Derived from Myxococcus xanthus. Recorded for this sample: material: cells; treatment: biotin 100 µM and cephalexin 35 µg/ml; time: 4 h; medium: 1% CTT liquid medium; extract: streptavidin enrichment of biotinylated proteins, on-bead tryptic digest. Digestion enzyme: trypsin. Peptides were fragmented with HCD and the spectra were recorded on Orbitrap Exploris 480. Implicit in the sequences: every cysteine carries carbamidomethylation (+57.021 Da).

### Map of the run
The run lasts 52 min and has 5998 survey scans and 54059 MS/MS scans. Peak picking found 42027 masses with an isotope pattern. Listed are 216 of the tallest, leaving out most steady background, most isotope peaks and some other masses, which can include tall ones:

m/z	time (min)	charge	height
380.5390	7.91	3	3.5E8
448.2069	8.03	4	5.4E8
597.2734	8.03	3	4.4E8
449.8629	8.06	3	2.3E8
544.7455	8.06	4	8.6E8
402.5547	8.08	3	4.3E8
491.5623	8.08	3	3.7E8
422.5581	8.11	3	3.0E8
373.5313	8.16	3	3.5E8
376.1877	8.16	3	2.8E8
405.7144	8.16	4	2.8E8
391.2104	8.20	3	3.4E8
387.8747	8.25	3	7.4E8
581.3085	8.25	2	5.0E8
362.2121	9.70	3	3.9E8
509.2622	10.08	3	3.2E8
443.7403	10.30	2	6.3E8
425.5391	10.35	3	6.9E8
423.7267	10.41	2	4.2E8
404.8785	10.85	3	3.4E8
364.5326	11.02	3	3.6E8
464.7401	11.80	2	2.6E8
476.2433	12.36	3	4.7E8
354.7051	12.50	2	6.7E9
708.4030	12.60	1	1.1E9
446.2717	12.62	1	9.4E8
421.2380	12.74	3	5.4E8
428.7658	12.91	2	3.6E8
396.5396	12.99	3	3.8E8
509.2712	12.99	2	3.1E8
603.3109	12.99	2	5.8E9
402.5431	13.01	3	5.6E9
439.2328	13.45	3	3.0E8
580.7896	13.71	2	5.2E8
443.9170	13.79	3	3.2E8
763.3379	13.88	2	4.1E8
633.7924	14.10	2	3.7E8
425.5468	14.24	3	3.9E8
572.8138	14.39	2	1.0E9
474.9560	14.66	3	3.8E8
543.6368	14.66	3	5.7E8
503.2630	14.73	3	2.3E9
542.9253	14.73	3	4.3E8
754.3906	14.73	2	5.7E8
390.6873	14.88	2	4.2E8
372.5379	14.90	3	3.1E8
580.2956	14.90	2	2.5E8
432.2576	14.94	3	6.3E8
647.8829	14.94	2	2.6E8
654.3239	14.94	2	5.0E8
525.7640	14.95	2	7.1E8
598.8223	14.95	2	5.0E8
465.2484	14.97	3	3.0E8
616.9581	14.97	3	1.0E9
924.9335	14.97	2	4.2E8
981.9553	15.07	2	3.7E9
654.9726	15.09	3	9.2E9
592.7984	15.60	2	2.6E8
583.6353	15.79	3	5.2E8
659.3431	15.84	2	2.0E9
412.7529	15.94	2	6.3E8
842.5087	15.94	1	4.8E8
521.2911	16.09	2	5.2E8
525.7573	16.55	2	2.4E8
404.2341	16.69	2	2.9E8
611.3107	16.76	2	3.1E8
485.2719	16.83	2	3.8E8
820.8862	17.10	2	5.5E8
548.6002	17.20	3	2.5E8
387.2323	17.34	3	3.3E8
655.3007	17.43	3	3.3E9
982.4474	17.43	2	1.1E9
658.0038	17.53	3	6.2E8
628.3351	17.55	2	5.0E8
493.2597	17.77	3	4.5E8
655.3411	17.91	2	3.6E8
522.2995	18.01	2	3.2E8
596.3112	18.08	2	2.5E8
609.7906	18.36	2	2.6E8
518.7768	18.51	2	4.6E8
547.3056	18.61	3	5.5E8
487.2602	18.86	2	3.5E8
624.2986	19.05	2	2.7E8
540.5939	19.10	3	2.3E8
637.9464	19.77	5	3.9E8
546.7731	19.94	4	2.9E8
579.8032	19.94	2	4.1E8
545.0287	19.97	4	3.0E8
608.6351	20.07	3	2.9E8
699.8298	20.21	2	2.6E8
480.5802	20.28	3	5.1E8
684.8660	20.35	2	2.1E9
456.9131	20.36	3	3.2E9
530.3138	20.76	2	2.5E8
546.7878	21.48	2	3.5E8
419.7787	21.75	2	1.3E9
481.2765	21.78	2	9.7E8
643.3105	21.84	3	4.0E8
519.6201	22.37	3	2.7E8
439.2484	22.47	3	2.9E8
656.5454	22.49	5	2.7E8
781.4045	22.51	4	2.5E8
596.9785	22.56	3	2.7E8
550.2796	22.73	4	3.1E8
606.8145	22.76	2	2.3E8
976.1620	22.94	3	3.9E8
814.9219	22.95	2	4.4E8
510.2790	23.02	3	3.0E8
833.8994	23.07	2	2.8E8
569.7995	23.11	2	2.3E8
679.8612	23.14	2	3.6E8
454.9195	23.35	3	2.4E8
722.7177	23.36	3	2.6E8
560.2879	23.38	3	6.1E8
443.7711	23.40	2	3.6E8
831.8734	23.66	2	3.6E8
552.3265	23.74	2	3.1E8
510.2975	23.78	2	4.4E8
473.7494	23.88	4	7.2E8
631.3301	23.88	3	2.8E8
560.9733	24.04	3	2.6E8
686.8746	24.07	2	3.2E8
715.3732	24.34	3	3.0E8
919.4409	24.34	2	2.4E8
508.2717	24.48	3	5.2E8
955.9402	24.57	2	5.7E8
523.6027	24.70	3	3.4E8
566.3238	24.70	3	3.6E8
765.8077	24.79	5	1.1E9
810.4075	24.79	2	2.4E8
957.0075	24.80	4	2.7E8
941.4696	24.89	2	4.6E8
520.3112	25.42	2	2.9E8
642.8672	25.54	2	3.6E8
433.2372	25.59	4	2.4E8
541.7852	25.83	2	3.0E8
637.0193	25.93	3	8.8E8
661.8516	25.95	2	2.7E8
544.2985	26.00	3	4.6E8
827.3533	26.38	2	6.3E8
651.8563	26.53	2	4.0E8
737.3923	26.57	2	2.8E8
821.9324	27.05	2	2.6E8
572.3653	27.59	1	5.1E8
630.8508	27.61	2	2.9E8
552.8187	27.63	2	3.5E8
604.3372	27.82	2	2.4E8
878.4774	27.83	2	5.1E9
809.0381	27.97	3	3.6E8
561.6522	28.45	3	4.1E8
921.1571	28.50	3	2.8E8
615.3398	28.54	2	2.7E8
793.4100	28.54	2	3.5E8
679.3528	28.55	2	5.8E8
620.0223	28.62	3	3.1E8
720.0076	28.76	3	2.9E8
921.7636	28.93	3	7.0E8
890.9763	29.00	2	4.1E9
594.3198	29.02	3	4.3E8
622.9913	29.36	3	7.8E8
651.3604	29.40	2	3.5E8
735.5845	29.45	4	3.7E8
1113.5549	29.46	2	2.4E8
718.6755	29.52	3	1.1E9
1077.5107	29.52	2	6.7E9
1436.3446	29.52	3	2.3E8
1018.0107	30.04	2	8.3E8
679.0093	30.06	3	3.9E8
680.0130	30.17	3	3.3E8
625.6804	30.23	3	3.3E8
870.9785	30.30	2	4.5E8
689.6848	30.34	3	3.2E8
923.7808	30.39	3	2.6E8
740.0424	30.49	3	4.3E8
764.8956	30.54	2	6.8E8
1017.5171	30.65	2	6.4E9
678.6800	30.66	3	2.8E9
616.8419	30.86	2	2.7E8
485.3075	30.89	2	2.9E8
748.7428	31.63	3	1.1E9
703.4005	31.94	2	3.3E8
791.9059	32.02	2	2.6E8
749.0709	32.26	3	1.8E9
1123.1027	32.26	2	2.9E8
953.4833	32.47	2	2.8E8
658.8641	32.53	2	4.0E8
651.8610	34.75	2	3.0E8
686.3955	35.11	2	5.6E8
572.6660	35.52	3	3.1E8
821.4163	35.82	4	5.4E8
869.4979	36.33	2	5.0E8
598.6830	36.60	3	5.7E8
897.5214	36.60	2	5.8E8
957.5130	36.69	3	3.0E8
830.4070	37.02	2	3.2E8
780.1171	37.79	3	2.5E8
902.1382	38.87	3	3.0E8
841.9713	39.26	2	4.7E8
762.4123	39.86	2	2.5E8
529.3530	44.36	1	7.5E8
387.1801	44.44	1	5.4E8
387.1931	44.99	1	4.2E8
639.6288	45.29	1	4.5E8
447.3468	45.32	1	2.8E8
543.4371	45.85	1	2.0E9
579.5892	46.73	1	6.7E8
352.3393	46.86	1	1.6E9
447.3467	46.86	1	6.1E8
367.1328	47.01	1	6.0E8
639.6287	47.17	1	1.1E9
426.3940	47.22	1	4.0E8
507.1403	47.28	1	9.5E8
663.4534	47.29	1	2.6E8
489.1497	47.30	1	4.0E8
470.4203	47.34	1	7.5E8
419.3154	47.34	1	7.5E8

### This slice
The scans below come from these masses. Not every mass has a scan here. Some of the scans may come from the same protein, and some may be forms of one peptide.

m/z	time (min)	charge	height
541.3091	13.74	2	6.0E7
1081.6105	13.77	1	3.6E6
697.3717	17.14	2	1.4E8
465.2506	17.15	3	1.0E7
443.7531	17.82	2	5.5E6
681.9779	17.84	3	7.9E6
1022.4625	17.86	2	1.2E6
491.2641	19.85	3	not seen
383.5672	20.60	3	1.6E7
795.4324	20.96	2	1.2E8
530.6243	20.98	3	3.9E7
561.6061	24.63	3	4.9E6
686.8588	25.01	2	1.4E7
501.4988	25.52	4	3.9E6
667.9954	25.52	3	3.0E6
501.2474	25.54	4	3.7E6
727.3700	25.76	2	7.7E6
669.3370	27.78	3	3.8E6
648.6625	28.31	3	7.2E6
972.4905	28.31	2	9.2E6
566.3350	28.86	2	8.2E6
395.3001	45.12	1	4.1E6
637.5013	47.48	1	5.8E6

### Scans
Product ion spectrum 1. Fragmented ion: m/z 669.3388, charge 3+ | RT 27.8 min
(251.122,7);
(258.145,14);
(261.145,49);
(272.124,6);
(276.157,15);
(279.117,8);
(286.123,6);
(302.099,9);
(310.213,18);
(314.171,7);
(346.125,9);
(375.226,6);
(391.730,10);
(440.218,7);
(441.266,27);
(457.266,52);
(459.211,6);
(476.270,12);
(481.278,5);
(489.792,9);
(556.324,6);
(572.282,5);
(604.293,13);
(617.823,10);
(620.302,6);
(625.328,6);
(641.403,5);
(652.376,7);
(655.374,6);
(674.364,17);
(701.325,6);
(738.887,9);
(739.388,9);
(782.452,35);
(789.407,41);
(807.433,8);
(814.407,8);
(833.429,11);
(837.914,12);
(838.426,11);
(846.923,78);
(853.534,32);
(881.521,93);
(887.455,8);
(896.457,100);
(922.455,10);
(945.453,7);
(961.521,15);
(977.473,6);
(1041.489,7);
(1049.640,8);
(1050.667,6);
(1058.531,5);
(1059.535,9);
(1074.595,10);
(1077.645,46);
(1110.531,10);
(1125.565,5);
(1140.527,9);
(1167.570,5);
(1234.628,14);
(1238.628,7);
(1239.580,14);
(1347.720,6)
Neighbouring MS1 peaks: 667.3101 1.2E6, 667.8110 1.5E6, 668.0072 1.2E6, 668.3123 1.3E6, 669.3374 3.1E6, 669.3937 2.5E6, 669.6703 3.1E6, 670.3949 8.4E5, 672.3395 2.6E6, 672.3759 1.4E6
Hits:
1. DVVDTELCLKDLETVEK 0.99
Source protein: Ribosome-binding ATPase YchF (ychF, A0A7Y4IQV7)
Peaks accounted for: 258.145 y2-H2O; 276.157 y2; 314.171 b3; 346.125 int DTE; 375.226 y3; 459.211 int DTEL; 476.270 y4; 617.823 y10++; 674.364 y11++; 738.887 y12++; 739.388 y12++ M+1; 789.407 y13++; 833.429 y7; 837.914 y14-H2O++; 846.923 y14++; 887.455 y15-H2O++; 896.457 y15++; 961.521 y8; 1074.595 y9; 1234.628 y10; 1347.720 y11

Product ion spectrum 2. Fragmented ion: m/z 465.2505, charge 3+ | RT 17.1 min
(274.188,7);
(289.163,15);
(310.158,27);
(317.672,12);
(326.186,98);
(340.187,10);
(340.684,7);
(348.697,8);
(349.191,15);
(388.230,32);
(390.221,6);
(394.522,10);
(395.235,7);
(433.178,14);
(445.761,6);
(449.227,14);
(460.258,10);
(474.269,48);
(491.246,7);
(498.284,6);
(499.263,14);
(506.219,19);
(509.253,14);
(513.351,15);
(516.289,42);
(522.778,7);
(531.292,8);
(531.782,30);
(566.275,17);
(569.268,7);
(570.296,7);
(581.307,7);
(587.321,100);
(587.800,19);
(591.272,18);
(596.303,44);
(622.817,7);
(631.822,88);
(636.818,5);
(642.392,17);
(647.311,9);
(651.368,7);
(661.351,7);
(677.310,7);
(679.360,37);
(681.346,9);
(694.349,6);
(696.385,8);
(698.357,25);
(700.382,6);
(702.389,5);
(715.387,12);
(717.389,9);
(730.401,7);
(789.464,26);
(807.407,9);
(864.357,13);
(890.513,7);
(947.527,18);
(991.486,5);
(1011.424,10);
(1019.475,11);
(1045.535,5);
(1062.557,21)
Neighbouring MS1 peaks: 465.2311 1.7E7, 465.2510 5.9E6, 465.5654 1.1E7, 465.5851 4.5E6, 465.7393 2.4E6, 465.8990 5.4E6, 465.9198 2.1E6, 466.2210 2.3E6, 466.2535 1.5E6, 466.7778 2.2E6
Hits:
1. GPK[Biotin]GLQAQNVR 0.85
Source protein: Cold-shock protein (BHS09_16380, A0A4Y6BV86)
Peaks accounted for: 274.188 y2; 340.187 b5++; 388.230 y3; 491.246 b3-H2O; 499.263 y4-NH3; 509.253 b3; 516.289 y4; 566.275 b4; 570.296 y5-NH3; 587.321 y5; 651.368 a5; 661.351 b5-H2O; 679.360 b5; 698.357 y6-NH3; 715.387 y6

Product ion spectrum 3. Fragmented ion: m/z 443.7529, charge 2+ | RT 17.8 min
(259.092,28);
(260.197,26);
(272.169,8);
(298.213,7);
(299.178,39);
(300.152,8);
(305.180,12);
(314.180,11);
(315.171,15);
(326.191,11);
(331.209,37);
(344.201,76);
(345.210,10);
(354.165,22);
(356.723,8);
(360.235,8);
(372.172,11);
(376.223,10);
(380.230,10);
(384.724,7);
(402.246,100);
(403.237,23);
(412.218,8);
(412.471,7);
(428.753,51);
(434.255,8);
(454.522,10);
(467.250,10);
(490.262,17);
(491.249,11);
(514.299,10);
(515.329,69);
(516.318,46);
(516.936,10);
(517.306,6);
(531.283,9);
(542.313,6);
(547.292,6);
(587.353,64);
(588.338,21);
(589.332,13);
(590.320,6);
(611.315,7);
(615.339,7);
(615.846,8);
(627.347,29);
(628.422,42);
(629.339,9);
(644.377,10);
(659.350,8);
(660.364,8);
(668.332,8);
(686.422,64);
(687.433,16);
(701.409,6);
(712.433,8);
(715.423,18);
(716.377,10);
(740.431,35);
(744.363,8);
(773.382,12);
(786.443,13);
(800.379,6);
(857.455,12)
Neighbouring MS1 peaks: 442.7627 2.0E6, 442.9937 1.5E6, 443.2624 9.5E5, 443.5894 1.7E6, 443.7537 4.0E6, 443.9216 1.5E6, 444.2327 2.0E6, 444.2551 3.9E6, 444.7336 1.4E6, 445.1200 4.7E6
Hits:
1. AEVALLDR 0.98
Source protein: Ribosome-binding ATPase YchF (ychF, A0A7Y4IQV7)
Peaks accounted for: 300.152 b3; 403.237 y3; 516.318 y4; 587.353 y5; 686.422 y6
Probably co-isolated: VLREELVNAASK/3 at m/z 443.59, with 305.180 y3; 376.223 y4; 490.262 y5; 589.332 y6; 627.347 b5; 740.431 b6

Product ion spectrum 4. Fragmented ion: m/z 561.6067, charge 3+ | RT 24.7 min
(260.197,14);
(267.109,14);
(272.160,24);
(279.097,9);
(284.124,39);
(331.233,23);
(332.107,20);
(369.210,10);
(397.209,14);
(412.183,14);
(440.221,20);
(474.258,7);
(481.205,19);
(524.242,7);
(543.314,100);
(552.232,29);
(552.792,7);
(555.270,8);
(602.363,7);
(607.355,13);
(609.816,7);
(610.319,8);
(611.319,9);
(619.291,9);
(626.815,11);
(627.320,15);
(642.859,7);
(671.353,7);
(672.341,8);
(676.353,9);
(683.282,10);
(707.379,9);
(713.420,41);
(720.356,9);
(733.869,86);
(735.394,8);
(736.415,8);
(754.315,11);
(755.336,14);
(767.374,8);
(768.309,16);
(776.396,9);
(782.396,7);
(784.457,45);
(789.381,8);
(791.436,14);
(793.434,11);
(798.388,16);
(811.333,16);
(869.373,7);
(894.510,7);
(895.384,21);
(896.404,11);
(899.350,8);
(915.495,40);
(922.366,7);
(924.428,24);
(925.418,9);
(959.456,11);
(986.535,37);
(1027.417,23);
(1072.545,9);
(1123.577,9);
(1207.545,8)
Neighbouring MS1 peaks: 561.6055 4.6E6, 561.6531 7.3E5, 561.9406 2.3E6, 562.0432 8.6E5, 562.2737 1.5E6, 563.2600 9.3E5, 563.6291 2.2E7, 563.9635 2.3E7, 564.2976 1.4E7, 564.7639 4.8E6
Hits:
1. SEDVEHAMAGLPDALK 0.99
Source protein: Serine/threonine protein kinase (MXAN_4479, Q1D3X5)
Peaks accounted for: 260.197 y2; 267.109 int EH; 272.160 y5++; 284.124 int PDA; 331.233 y3; 332.107 b3; 397.209 int LPDA; 481.205 int DVEH; 543.314 y5; 619.291 b12++; 626.815 y12++; 627.320 y12++ M+1; 676.353 y13++; 713.420 y7; 733.869 y14++; 768.309 b7; 784.457 y8; 789.381 y15-H2O++; 798.388 y15++; 899.350 b8; 915.495 y9; 986.535 y10; 1027.417 b10; 1123.577 y11

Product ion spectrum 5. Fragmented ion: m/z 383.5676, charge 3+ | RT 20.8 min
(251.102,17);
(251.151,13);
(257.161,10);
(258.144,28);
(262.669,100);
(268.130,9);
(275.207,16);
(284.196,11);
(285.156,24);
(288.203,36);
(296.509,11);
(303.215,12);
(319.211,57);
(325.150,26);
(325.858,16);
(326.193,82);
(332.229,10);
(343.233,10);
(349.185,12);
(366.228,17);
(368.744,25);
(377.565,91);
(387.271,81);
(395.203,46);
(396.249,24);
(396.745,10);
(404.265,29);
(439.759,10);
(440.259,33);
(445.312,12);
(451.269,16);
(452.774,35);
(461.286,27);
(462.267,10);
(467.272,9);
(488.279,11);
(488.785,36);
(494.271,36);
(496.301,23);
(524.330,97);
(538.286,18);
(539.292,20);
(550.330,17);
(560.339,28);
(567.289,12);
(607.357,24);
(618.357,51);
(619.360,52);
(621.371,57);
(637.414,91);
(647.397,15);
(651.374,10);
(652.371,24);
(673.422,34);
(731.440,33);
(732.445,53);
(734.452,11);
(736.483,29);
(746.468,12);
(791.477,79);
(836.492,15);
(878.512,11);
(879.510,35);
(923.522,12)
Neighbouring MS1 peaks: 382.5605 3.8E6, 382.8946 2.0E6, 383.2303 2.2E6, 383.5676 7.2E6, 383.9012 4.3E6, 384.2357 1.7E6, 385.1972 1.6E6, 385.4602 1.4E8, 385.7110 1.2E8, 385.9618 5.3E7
Hits:
1. QVNAVLHVLR 0.99
Source protein: Ribosome-binding ATPase YchF (ychF, A0A7Y4IQV7)
Peaks accounted for: 251.151 int LH; 262.669 y4++; 284.196 int AVL; 285.156 int VNA; 288.203 y2; 319.211 y5++; 325.150 b3-NH3; 368.744 y6++; 377.565 p-H2O+++; 387.271 y3; 395.203 b4-H2O; 404.265 y7++; 452.774 y8-NH3++; 461.286 y8++; 494.271 b5-H2O; 524.330 y4; 607.357 b6-H2O; 637.414 y5; 736.483 y6
Probably co-isolated: ILSYIDIGKK/3 at m/z 383.90, with 275.207 y2; 332.229 y3; 445.312 y4; 560.339 y5; 673.422 y6; 836.492 y7; 923.522 y8

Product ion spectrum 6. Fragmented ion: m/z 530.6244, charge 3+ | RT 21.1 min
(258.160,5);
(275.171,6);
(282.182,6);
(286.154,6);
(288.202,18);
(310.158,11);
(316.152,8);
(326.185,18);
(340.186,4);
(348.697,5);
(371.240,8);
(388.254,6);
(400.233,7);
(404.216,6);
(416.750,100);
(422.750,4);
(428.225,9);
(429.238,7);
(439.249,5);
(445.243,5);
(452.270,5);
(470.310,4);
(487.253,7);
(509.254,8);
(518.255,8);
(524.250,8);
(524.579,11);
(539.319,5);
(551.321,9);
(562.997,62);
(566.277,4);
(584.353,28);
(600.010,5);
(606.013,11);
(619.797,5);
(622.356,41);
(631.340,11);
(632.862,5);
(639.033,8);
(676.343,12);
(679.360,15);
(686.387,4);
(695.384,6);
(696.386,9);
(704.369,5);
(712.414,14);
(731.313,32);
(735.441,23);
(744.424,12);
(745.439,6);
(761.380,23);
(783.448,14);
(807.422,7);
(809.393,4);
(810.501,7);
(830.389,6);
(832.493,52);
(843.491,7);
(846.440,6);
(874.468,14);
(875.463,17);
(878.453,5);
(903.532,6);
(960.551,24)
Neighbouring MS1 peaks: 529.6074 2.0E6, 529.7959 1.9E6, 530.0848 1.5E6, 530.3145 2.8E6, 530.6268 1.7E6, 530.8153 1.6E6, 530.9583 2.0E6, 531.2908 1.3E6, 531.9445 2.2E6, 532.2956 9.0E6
Relative to scan 2, the neutral mass is about 196.12 Da heavier. Recurring here: scan 2's b3, b4, b5 and b5++. Moved by the same mass: scan 2's y2 to 470.310 (y4 here), y3 to 584.353 (y5 here), y4 to 712.414 (y6 here), y5 to 783.448 (y7 here).
Hits:
1. GPK[Biotin]GLQAQNVRPV 0.80
Source protein: Cold-shock protein (BHS09_16380, A0A4Y6BV86), if the peptide is right
Peaks accounted for: 340.186 b5++; 371.240 y3; 404.216 b6++; 470.310 y4; 509.254 b3; 566.277 b4; 584.353 y5; 679.360 b5; 695.384 y6-NH3; 712.414 y6; 783.448 y7; 807.422 b6; 878.453 b7

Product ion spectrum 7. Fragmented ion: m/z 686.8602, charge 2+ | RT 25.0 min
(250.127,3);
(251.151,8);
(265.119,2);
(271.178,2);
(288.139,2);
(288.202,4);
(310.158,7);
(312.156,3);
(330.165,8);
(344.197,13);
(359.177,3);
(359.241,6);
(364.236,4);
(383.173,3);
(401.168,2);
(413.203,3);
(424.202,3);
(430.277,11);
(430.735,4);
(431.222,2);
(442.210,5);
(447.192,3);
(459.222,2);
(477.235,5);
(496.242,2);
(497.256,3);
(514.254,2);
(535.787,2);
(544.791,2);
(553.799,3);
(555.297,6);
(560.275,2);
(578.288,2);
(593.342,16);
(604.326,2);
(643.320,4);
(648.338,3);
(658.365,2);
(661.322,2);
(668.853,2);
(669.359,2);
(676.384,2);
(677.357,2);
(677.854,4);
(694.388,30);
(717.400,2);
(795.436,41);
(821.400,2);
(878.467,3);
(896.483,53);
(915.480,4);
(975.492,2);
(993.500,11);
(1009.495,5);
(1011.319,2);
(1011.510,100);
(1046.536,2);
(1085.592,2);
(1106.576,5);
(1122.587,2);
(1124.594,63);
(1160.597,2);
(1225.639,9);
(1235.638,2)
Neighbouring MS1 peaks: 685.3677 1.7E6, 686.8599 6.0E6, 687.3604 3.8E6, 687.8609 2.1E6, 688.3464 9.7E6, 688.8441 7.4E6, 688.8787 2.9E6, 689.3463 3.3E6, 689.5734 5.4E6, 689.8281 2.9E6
Hits:
1. FTIDTTTYAALR 0.99
Source protein: Serine/threonine protein kinase (MXAN_4479, Q1D3X5)
Peaks accounted for: 265.119 int TY; 271.178 y2-NH3; 288.202 y2; 312.156 int TID-H2O; 330.165 int TID; 344.197 b3-H2O; 359.241 y3; 430.277 y4; 459.222 b4-H2O; 477.235 b4; 497.256 y9-H2O++; 553.799 y10-H2O++; 560.275 b5-H2O; 593.342 y5; 661.322 b6-H2O; 677.357 y6-NH3; 677.854 p-H2O++; 694.388 y6; 795.436 y7; 878.467 y8-H2O; 896.483 y8; 993.500 y9-H2O; 1011.510 y9; 1106.576 y10-H2O; 1124.594 y10; 1225.639 y11

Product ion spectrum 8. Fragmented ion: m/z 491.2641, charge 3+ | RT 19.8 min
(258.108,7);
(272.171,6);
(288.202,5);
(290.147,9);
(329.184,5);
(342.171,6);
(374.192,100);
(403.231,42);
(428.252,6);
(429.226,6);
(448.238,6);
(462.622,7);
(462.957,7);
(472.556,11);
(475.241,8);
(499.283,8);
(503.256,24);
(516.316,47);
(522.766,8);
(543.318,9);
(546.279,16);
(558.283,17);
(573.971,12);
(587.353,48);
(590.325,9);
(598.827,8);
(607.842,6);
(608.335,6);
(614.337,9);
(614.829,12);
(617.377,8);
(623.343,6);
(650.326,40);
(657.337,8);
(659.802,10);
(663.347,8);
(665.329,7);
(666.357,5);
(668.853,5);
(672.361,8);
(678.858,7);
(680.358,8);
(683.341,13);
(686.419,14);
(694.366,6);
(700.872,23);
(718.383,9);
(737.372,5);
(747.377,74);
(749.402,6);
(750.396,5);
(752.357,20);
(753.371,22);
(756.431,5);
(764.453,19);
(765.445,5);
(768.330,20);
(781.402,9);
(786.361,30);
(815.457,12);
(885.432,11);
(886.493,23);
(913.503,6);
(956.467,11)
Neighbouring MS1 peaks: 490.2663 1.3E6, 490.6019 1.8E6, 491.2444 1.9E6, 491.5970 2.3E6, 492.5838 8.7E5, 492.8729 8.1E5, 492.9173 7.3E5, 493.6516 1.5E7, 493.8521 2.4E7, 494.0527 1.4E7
Compared with scan 3, this peptide measures about 585.28 Da heavier. The peaks in common include that scan's y3, y4, y5 and y6. Moved by the same mass: scan 3's b3 to 885.432 (b9 here).
Hits:
1. AGEEAKAEVALLDR 0.99
Source protein: Ribosome-binding ATPase YchF (ychF, A0A7Y4IQV7)
Peaks accounted for: 258.108 b3; 290.147 y2; 329.184 int EAK; 403.231 y3; 428.252 int KAEV; 499.283 y4-NH3; 516.316 y4; 543.318 y10++; 587.353 y5; 598.827 y11-H2O++; 607.842 y11++; 663.347 y12-H2O++; 672.361 y12++; 686.419 y6; 700.872 y13++; 786.361 b8; 815.457 y7; 885.432 b9; 886.493 y8; 956.467 b10

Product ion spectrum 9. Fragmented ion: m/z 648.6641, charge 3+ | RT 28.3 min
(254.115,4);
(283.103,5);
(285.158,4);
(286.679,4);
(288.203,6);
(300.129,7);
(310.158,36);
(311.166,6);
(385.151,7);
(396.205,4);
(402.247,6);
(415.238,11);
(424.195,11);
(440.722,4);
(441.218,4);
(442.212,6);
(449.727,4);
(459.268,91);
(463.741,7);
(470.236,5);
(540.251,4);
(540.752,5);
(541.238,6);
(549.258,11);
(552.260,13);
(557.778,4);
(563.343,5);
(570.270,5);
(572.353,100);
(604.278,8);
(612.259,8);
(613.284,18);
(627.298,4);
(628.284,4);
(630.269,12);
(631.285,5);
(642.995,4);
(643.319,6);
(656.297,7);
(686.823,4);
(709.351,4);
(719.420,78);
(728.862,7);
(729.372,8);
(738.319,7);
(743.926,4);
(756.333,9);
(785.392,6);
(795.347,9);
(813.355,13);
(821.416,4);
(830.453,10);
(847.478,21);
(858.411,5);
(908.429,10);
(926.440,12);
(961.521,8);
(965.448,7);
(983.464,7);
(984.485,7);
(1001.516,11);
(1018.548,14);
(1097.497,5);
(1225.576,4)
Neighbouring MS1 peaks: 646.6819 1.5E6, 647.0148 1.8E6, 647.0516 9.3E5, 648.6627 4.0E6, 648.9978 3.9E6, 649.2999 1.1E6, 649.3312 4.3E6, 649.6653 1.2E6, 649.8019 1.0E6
Hits:
1. GASK[Biotin]GEGLGNQFLGNIR 0.85
Source protein: Ribosome-binding ATPase YchF (ychF, A0A7Y4IQV7)
Peaks accounted for: 285.158 int LGN; 286.679 y5++; 288.203 y2; 300.129 int GNQ; 402.247 y3; 442.212 int SK[Biotin]; 459.268 y4; 540.251 b10-H2O++; 540.752 b10-H2O++ M+1; 549.258 b10++; 552.260 b4-H2O; 570.270 b4; 572.353 y5; 604.278 b11-H2O++; 613.284 b11++; 627.298 b5; 642.995 p-NH3+++; 686.823 b12++; 719.420 y6; 738.319 b6-H2O; 756.333 b6; 795.347 b7-H2O; 813.355 b7; 830.453 y7-NH3; 847.478 y7; 908.429 b8-H2O; 926.440 b8; 961.521 y8; 965.448 b9-H2O; 983.464 b9; 1001.516 y9-NH3; 1018.548 y9; 1097.497 b10; 1225.576 b11

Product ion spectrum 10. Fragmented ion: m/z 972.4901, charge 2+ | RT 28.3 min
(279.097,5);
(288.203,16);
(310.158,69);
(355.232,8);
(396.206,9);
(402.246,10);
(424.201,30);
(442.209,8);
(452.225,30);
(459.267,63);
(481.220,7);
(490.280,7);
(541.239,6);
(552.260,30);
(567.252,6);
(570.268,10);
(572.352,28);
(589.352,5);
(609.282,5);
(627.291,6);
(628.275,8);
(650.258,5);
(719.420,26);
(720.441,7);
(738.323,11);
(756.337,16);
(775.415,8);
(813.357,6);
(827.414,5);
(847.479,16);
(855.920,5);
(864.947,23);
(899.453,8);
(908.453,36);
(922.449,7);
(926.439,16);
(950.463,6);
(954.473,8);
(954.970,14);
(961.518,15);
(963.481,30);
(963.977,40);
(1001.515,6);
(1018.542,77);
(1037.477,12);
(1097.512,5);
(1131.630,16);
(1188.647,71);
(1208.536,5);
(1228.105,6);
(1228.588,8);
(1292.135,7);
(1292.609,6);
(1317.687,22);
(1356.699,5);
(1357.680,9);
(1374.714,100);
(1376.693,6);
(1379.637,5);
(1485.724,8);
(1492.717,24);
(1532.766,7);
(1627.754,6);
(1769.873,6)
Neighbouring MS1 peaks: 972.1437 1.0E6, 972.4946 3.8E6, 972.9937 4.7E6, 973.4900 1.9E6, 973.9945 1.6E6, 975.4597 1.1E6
The same neutral mass as scan 9, in a different charge state and at about the same time. Shared peaks include scan 9's y2, y3, y4, y5, y6, y7, y8 and y9.
Hits:
1. GASK[Biotin]GEGLGNQFLGNIR 0.90
Source protein: Ribosome-binding ATPase YchF (ychF, A0A7Y4IQV7)
Peaks accounted for: 288.203 y2; 402.246 y3; 424.201 int SK[Biotin]-H2O; 442.209 int SK[Biotin]; 459.267 y4; 552.260 b4-H2O; 570.268 b4; 572.352 y5; 609.282 b5-H2O; 627.291 b5; 628.275 int SK[Biotin]GE; 719.420 y6; 738.323 b6-H2O; 756.337 b6; 813.357 b7; 847.479 y7; 864.947 y14++; 899.453 y15-H2O++; 908.453 y15++; 926.439 b8; 961.518 y8; 963.481 p-H2O++; 963.977 p-NH3++; 1001.515 y9-NH3; 1018.542 y9; 1097.512 b10; 1131.630 y10; 1188.647 y11; 1208.536 b11-NH3; 1317.687 y12; 1356.699 y13-H2O; 1357.680 y13-NH3; 1374.714 y13; 1485.724 b13; 1769.873 b16

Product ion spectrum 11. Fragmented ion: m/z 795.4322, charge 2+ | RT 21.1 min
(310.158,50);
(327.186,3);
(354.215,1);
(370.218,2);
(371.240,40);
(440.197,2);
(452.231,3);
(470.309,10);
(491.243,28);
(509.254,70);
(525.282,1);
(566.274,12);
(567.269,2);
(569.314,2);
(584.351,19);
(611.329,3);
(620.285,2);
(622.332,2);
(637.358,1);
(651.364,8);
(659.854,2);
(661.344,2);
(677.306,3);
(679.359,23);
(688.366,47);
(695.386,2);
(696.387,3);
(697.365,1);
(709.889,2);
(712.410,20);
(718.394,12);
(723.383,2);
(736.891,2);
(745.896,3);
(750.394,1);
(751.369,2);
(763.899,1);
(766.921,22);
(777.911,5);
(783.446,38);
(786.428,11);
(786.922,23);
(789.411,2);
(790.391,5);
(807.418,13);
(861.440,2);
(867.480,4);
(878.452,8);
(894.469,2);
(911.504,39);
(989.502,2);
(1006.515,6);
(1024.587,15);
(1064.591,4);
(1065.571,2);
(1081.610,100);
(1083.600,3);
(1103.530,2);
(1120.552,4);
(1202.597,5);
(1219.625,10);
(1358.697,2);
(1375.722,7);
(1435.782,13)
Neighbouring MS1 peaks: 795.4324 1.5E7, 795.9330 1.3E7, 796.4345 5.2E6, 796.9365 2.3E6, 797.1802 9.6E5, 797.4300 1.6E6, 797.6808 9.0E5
Compared with scan 2, this peptide measures about 196.12 Da heavier. Shared peaks include that scan's b3, b4 and b5. Moved by the same mass: that scan's y2 to 470.309 (y4 here), y3 to 584.351 (y5 here), y4 to 712.410 (y6 here), y5 to 783.446 (y7 here), y6 to 911.504 (y8 here).
Hits:
1. GPK[Biotin]GLQAQNVRPV 0.90
Source protein: Cold-shock protein (BHS09_16380, A0A4Y6BV86)
Peaks accounted for: 354.215 y3-NH3; 370.218 int NVR; 371.240 y3; 452.231 int PK[Biotin]; 470.309 y4; 491.243 b3-H2O; 509.254 b3; 525.282 int K[Biotin]GL; 566.274 b4; 584.351 y5; 651.364 a5; 661.344 b5-H2O; 679.359 b5; 688.366 b11++; 695.386 y6-NH3; 712.410 y6; 718.394 y11++; 736.891 b12++; 750.394 int PK[Biotin]GLQ; 766.921 y12++; 783.446 y7; 786.428 p-H2O++; 786.922 p-NH3++; 789.411 b6-H2O; 790.391 b6-NH3; 807.418 b6; 878.452 b7; 911.504 y8; 1006.515 b8; 1024.587 y9; 1064.591 y10-NH3; 1081.610 y10; 1103.530 b9-NH3; 1120.552 b9; 1202.597 b10-NH3; 1219.625 b10; 1358.697 b11-NH3; 1375.722 b11; 1435.782 y11

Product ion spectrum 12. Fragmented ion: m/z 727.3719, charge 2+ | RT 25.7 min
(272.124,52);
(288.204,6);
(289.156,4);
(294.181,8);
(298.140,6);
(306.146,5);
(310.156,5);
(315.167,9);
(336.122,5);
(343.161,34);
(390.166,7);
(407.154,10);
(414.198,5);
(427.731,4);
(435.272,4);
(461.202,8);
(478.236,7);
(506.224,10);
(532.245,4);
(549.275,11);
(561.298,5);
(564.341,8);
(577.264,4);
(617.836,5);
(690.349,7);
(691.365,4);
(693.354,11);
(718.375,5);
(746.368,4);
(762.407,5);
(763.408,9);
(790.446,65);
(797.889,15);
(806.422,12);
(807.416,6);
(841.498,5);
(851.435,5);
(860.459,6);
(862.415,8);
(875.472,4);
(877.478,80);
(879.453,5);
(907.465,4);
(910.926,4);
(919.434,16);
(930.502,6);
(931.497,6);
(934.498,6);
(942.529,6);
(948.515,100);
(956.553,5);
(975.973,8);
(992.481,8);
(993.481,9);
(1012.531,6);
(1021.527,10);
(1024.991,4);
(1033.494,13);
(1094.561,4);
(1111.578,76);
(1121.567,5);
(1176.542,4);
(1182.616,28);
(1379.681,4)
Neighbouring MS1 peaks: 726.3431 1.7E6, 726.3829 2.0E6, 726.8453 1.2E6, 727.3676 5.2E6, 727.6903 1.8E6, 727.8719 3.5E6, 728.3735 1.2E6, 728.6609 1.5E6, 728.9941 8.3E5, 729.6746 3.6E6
Hits:
1. GDVAYASPEYLLR 0.99
Source protein: Serine/threonine protein kinase (MXAN_4479, Q1D3X5)
Peaks accounted for: 272.124 b3; 288.204 y2; 306.146 int AYA; 315.167 a4; 343.161 b4; 390.166 int PEY; 506.224 b5; 577.264 b6; 690.349 y12-NH3++; 790.446 y6; 860.459 y7-NH3; 877.478 y7; 930.502 y8-H2O; 931.497 y8-NH3; 948.515 y8; 1094.561 y9-NH3; 1111.578 y9; 1182.616 y10; 1379.681 y12-NH3

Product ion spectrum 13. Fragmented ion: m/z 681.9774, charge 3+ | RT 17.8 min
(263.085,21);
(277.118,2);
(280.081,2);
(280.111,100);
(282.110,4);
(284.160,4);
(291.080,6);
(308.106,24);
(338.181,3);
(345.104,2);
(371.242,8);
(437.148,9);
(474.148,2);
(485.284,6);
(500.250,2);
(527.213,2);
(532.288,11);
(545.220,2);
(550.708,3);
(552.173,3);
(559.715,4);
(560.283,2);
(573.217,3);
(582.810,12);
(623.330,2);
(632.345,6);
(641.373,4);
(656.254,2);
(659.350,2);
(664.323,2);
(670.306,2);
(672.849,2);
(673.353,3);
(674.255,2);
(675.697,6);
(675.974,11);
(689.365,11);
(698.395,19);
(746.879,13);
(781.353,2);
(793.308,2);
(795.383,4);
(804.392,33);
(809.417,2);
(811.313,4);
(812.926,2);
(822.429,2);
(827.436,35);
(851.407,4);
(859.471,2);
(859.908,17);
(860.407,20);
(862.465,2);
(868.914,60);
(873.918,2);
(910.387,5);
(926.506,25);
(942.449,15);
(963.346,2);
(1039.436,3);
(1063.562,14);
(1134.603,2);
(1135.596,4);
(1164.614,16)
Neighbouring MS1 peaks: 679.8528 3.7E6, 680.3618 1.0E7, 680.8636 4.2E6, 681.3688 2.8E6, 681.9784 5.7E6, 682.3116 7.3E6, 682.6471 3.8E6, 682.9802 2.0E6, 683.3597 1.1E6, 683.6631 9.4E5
Hits:
1. CFEDDNVTHVEGGVNPVR 0.99
Source protein: Ribosome-binding ATPase YchF (ychF, A0A7Y4IQV7)
Peaks accounted for: 277.118 int FE; 280.111 a2; 308.106 b2; 338.181 int VTH; 345.104 int DDN; 371.242 y3; 437.148 b3; 474.148 int EDDN; 485.284 y4; 532.288 y10++; 550.708 b9-H2O++; 552.173 b4; 559.715 b9++; 582.810 y11++; 632.345 y12++; 641.373 y6; 675.974 p-H2O+++; 689.365 y13++; 698.395 y7; 746.879 y14++; 795.383 y15-H2O++; 804.392 y15++; 827.436 y8; 859.908 y16-H2O++; 860.407 y16-NH3++; 868.914 y16++; 926.506 y9; 942.449 y17++; 963.346 b8-H2O; 1063.562 y10; 1164.614 y11

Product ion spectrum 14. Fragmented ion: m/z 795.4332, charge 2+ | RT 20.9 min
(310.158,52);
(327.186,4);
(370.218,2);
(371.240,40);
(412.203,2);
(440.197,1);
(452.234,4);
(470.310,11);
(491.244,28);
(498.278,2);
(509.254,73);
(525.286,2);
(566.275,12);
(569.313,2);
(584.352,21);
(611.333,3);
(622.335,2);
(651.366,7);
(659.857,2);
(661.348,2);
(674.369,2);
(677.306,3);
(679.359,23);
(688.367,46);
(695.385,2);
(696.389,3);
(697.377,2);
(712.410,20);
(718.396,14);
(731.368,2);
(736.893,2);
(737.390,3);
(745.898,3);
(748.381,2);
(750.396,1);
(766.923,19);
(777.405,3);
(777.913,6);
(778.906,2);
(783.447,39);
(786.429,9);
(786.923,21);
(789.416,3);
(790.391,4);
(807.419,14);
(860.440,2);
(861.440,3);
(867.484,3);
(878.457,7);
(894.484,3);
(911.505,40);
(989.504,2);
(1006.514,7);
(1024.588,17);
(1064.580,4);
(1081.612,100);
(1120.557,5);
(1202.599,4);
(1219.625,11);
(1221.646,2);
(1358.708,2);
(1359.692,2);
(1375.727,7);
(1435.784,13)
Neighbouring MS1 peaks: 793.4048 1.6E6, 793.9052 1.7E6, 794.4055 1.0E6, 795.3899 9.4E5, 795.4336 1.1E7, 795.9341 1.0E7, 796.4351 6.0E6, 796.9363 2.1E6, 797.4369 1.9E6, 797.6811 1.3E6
The same precursor as scan 11 and at about the same time. Recurring here: that scan's y6, y7, y8, y9, y10, y11, y11++ and y12++.
Hits:
1. GPK[Biotin]GLQAQNVRPV 0.90
Source protein: Cold-shock protein (BHS09_16380, A0A4Y6BV86)
Peaks accounted for: 370.218 int NVR; 371.240 y3; 412.203 int K[Biotin]G; 452.234 int PK[Biotin]; 470.310 y4; 491.244 b3-H2O; 498.278 int QNVR; 509.254 b3; 525.286 int K[Biotin]GL; 566.275 b4; 584.352 y5; 622.335 int PK[Biotin]GL; 651.366 a5; 661.348 b5-H2O; 679.359 b5; 688.367 b11++; 695.385 y6-NH3; 712.410 y6; 718.396 y11++; 736.893 b12++; 737.390 b12++ M+1; 750.396 int PK[Biotin]GLQ; 766.923 y12++; 783.447 y7; 786.429 p-H2O++; 786.923 p-NH3++; 790.391 b6-NH3; 807.419 b6; 860.440 b7-H2O; 878.457 b7; 894.484 y8-NH3; 911.505 y8; 1006.514 b8; 1024.588 y9; 1064.580 y10-NH3; 1081.612 y10; 1120.557 b9; 1202.599 b10-NH3; 1219.625 b10; 1358.708 b11-NH3; 1375.727 b11; 1435.784 y11

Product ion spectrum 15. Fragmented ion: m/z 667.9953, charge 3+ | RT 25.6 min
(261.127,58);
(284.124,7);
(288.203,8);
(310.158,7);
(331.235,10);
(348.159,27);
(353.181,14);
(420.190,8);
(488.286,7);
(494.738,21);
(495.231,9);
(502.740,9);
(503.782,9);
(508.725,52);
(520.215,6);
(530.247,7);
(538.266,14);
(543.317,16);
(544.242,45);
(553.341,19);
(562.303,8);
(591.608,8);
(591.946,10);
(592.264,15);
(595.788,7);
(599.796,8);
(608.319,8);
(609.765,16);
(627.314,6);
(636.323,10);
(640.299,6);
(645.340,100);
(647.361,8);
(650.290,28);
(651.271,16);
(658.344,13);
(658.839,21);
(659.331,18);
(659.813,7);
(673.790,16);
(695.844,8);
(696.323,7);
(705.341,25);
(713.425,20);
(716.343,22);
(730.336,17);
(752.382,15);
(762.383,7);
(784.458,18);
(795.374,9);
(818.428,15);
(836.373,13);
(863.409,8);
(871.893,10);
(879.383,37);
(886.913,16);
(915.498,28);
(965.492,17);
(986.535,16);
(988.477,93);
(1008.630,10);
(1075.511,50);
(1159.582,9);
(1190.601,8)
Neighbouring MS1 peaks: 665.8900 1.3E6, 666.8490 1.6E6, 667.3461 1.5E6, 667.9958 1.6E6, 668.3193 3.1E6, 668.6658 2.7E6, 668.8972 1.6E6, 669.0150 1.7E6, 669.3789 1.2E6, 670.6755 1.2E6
Compared with scan 4, this peptide measures about 319.17 Da heavier. Recurring here: scan 4's y3, y5, y7, y8, y9 and y10. Moved by the same mass: that scan's b3 to 651.271 (b5 here).
Hits:
1. YRSEDVEHAMAGLPDALK 0.99
Source protein: Serine/threonine protein kinase (MXAN_4479, Q1D3X5)
Peaks accounted for: 284.124 int PDA; 331.235 y3; 508.725 b8++; 543.317 y5; 544.242 b9++; 562.303 y11++; 609.765 b10++; 651.271 b5; 673.790 b12++; 713.425 y7; 730.336 b13++; 784.458 y8; 836.373 b15++; 871.893 b16++; 879.383 b7; 915.498 y9; 986.535 y10
Probably co-isolated: M[Oxidation]LSPEDMVELR/2 at m/z 668.32, with 261.127 b2; 288.203 y2; 348.159 b3; 762.383 y6; 988.477 y8; 1075.511 y9

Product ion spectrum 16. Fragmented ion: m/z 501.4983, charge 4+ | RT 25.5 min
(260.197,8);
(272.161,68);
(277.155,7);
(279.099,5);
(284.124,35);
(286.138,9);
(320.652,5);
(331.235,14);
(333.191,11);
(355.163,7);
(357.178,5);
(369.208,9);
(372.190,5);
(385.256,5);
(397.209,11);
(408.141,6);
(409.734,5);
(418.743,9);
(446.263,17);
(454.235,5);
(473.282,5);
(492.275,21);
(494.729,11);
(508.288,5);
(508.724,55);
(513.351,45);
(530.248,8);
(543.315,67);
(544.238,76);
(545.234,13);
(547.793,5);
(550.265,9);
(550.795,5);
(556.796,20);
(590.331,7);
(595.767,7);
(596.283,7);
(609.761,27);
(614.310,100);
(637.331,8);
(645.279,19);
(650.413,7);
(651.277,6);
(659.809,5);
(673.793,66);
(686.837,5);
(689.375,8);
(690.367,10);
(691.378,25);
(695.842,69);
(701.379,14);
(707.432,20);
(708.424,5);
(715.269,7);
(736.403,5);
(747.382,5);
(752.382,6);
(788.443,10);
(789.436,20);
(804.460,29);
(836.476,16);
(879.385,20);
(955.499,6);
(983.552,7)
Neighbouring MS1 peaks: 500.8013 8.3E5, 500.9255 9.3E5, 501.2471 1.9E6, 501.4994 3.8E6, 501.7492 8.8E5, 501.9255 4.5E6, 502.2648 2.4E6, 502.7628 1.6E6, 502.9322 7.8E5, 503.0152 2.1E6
Hits:
1. YRSEDVEHAMAGLPDALK with an M+1 precursor 0.99
Source protein: Serine/threonine protein kinase (MXAN_4479, Q1D3X5)
Peaks accounted for: 260.197 y2; 272.161 y5++; 284.124 int PDA; 331.235 y3; 397.209 int LPDA; 446.263 y4; 508.724 b8++; 543.315 y5; 544.238 b9++; 609.761 b10++; 645.279 b11++; 651.277 b5; 673.793 b12++; 879.385 b7

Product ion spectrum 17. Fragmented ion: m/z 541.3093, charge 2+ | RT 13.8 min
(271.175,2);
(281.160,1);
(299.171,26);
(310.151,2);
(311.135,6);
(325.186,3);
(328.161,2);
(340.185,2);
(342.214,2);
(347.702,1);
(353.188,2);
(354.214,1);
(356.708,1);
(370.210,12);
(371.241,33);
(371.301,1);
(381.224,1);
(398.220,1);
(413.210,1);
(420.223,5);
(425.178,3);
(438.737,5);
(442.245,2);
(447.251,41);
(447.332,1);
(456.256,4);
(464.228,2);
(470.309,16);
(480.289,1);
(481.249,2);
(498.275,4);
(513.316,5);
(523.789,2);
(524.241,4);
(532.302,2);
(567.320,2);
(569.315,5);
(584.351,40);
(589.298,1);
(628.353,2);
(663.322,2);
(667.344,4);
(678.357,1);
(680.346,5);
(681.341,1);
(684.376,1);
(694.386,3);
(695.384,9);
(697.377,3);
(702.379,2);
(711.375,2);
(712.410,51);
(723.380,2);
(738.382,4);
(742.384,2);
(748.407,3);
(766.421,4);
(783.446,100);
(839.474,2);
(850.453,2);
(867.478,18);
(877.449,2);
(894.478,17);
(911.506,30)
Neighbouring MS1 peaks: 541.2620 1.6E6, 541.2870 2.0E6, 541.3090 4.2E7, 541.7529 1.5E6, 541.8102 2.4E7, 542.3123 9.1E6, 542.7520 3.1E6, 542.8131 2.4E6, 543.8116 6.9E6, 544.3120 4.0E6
Compared with scan 11, this peptide measures about 508.25 Da lighter. Recurring here: that scan's y3, y4, y5, y6, y7 and y8. Shifted by that mass: that scan's b6 to 299.171 (b3 here), b7 to 370.210 (b4 here), b10 to 711.375 (b7 here), b11 to 867.478 (b8 here).
Hits:
1. GLQAQNVRPV 0.99
Source protein: Cold-shock protein (BHS09_16380, A0A4Y6BV86)
Peaks accounted for: 271.175 a3; 281.160 b3-H2O; 299.171 b3; 328.161 int QAQ; 342.214 a4; 354.214 y3-NH3; 356.708 y6++; 370.210 b4; 371.241 y3; 456.256 y8++; 470.309 y4; 498.275 int QNVR; 532.302 p-H2O++; 567.320 y5-NH3; 584.351 y5; 695.384 y6-NH3; 711.375 b7; 712.410 y6; 766.421 y7-NH3; 783.446 y7; 850.453 b8-NH3; 867.478 b8; 894.478 y8-NH3; 911.506 y8

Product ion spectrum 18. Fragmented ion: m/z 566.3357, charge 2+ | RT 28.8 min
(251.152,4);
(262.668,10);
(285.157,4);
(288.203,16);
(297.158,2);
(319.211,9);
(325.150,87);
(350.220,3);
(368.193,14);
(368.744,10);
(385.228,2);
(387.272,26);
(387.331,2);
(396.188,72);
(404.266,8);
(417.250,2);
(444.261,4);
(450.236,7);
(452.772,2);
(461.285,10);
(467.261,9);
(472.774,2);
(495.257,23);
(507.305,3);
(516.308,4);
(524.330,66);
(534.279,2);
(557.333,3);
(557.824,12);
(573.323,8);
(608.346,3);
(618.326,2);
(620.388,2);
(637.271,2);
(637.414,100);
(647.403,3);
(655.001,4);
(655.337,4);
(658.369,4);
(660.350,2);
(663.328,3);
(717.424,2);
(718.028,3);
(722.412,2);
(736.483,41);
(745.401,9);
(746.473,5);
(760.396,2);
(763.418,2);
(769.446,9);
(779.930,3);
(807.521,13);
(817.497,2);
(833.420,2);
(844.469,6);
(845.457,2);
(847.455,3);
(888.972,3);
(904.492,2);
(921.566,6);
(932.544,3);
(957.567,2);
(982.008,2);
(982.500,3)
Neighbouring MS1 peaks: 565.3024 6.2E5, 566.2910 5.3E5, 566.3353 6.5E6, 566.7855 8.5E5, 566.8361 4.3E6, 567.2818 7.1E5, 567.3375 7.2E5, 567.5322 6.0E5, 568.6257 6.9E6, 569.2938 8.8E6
Against scan 5, this peptide measures about 17.02 Da lighter. The peaks in common include that scan's y3, y4, y5, y5++, y6, y6++, y7++ and y8++.
Hits:
1. [Gln->pyro-Glu]-QVNAVLHVLR 0.99
Source protein: Ribosome-binding ATPase YchF (ychF, A0A7Y4IQV7)
Peaks accounted for: 251.152 int LH; 285.157 int VNA; 288.203 y2; 297.158 a3; 319.211 y5++; 325.150 b3; 350.220 int VLH; 368.193 a4; 368.744 y6++; 387.272 y3; 396.188 b4; 404.266 y7++; 452.772 y8-NH3++; 461.285 y8++; 467.261 a5; 495.257 b5; 507.305 y4-NH3; 524.330 y4; 557.333 p-H2O++; 557.824 p-NH3++; 608.346 b6; 620.388 y5-NH3; 637.414 y5; 736.483 y6; 745.401 b7; 807.521 y7; 844.469 b8; 921.566 y8

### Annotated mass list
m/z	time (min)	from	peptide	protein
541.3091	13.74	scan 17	GLQAQNVRPV	Cold-shock protein (A0A4Y6BV86)
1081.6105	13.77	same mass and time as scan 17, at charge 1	GLQAQNVRPV	Cold-shock protein (A0A4Y6BV86)
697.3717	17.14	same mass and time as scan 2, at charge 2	GPK[Biotin]GLQAQNVR	Cold-shock protein (A0A4Y6BV86)
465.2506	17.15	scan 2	GPK[Biotin]GLQAQNVR	Cold-shock protein (A0A4Y6BV86)
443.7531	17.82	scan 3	AEVALLDR	ychF
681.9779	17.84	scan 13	CFEDDNVTHVEGGVNPVR	ychF
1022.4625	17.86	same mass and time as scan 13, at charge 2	CFEDDNVTHVEGGVNPVR	ychF
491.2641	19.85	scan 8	AGEEAKAEVALLDR	ychF
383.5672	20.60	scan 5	QVNAVLHVLR	ychF
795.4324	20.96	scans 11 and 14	GPK[Biotin]GLQAQNVRPV	Cold-shock protein (A0A4Y6BV86)
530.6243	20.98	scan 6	GPK[Biotin]GLQAQNVRPV (uncertain)	Cold-shock protein (A0A4Y6BV86), if the peptide is right
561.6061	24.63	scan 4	SEDVEHAMAGLPDALK	Serine/threonine protein kinase (Q1D3X5)
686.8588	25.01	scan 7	FTIDTTTYAALR	Serine/threonine protein kinase (Q1D3X5)
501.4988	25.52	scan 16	YRSEDVEHAMAGLPDALK with an M+1 precursor	Serine/threonine protein kinase (Q1D3X5)
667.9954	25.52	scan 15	YRSEDVEHAMAGLPDALK	Serine/threonine protein kinase (Q1D3X5)
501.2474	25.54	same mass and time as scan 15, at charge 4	YRSEDVEHAMAGLPDALK	Serine/threonine protein kinase (Q1D3X5)
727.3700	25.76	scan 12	GDVAYASPEYLLR	Serine/threonine protein kinase (Q1D3X5)
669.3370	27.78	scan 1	DVVDTELCLKDLETVEK	ychF
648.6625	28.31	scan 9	GASK[Biotin]GEGLGNQFLGNIR	ychF
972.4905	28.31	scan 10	GASK[Biotin]GEGLGNQFLGNIR	ychF
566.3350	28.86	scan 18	[Gln->pyro-Glu]-QVNAVLHVLR	ychF
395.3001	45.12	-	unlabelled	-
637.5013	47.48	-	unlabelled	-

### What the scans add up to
- Scans 1, 3, 5, 8, 9, 10, 13 and 18: 6 peptides of Ribosome-binding ATPase YchF (ychF, A0A7Y4IQV7). These scans cover residues 79-123, 126-142 and 157-170 of its 369 residues.
- Scans 2, 11, 14 and 17: 3 peptides of Cold-shock protein (BHS09_16380, A0A4Y6BV86). These scans cover residues 55-67 of its 67 residues. Scan 6 may belong here too.
- Scans 4, 7, 12, 15 and 16: 4 peptides of Serine/threonine protein kinase (MXAN_4479, Q1D3X5). These scans cover residues 33-44, 216-228 and 288-305 of its 388 residues.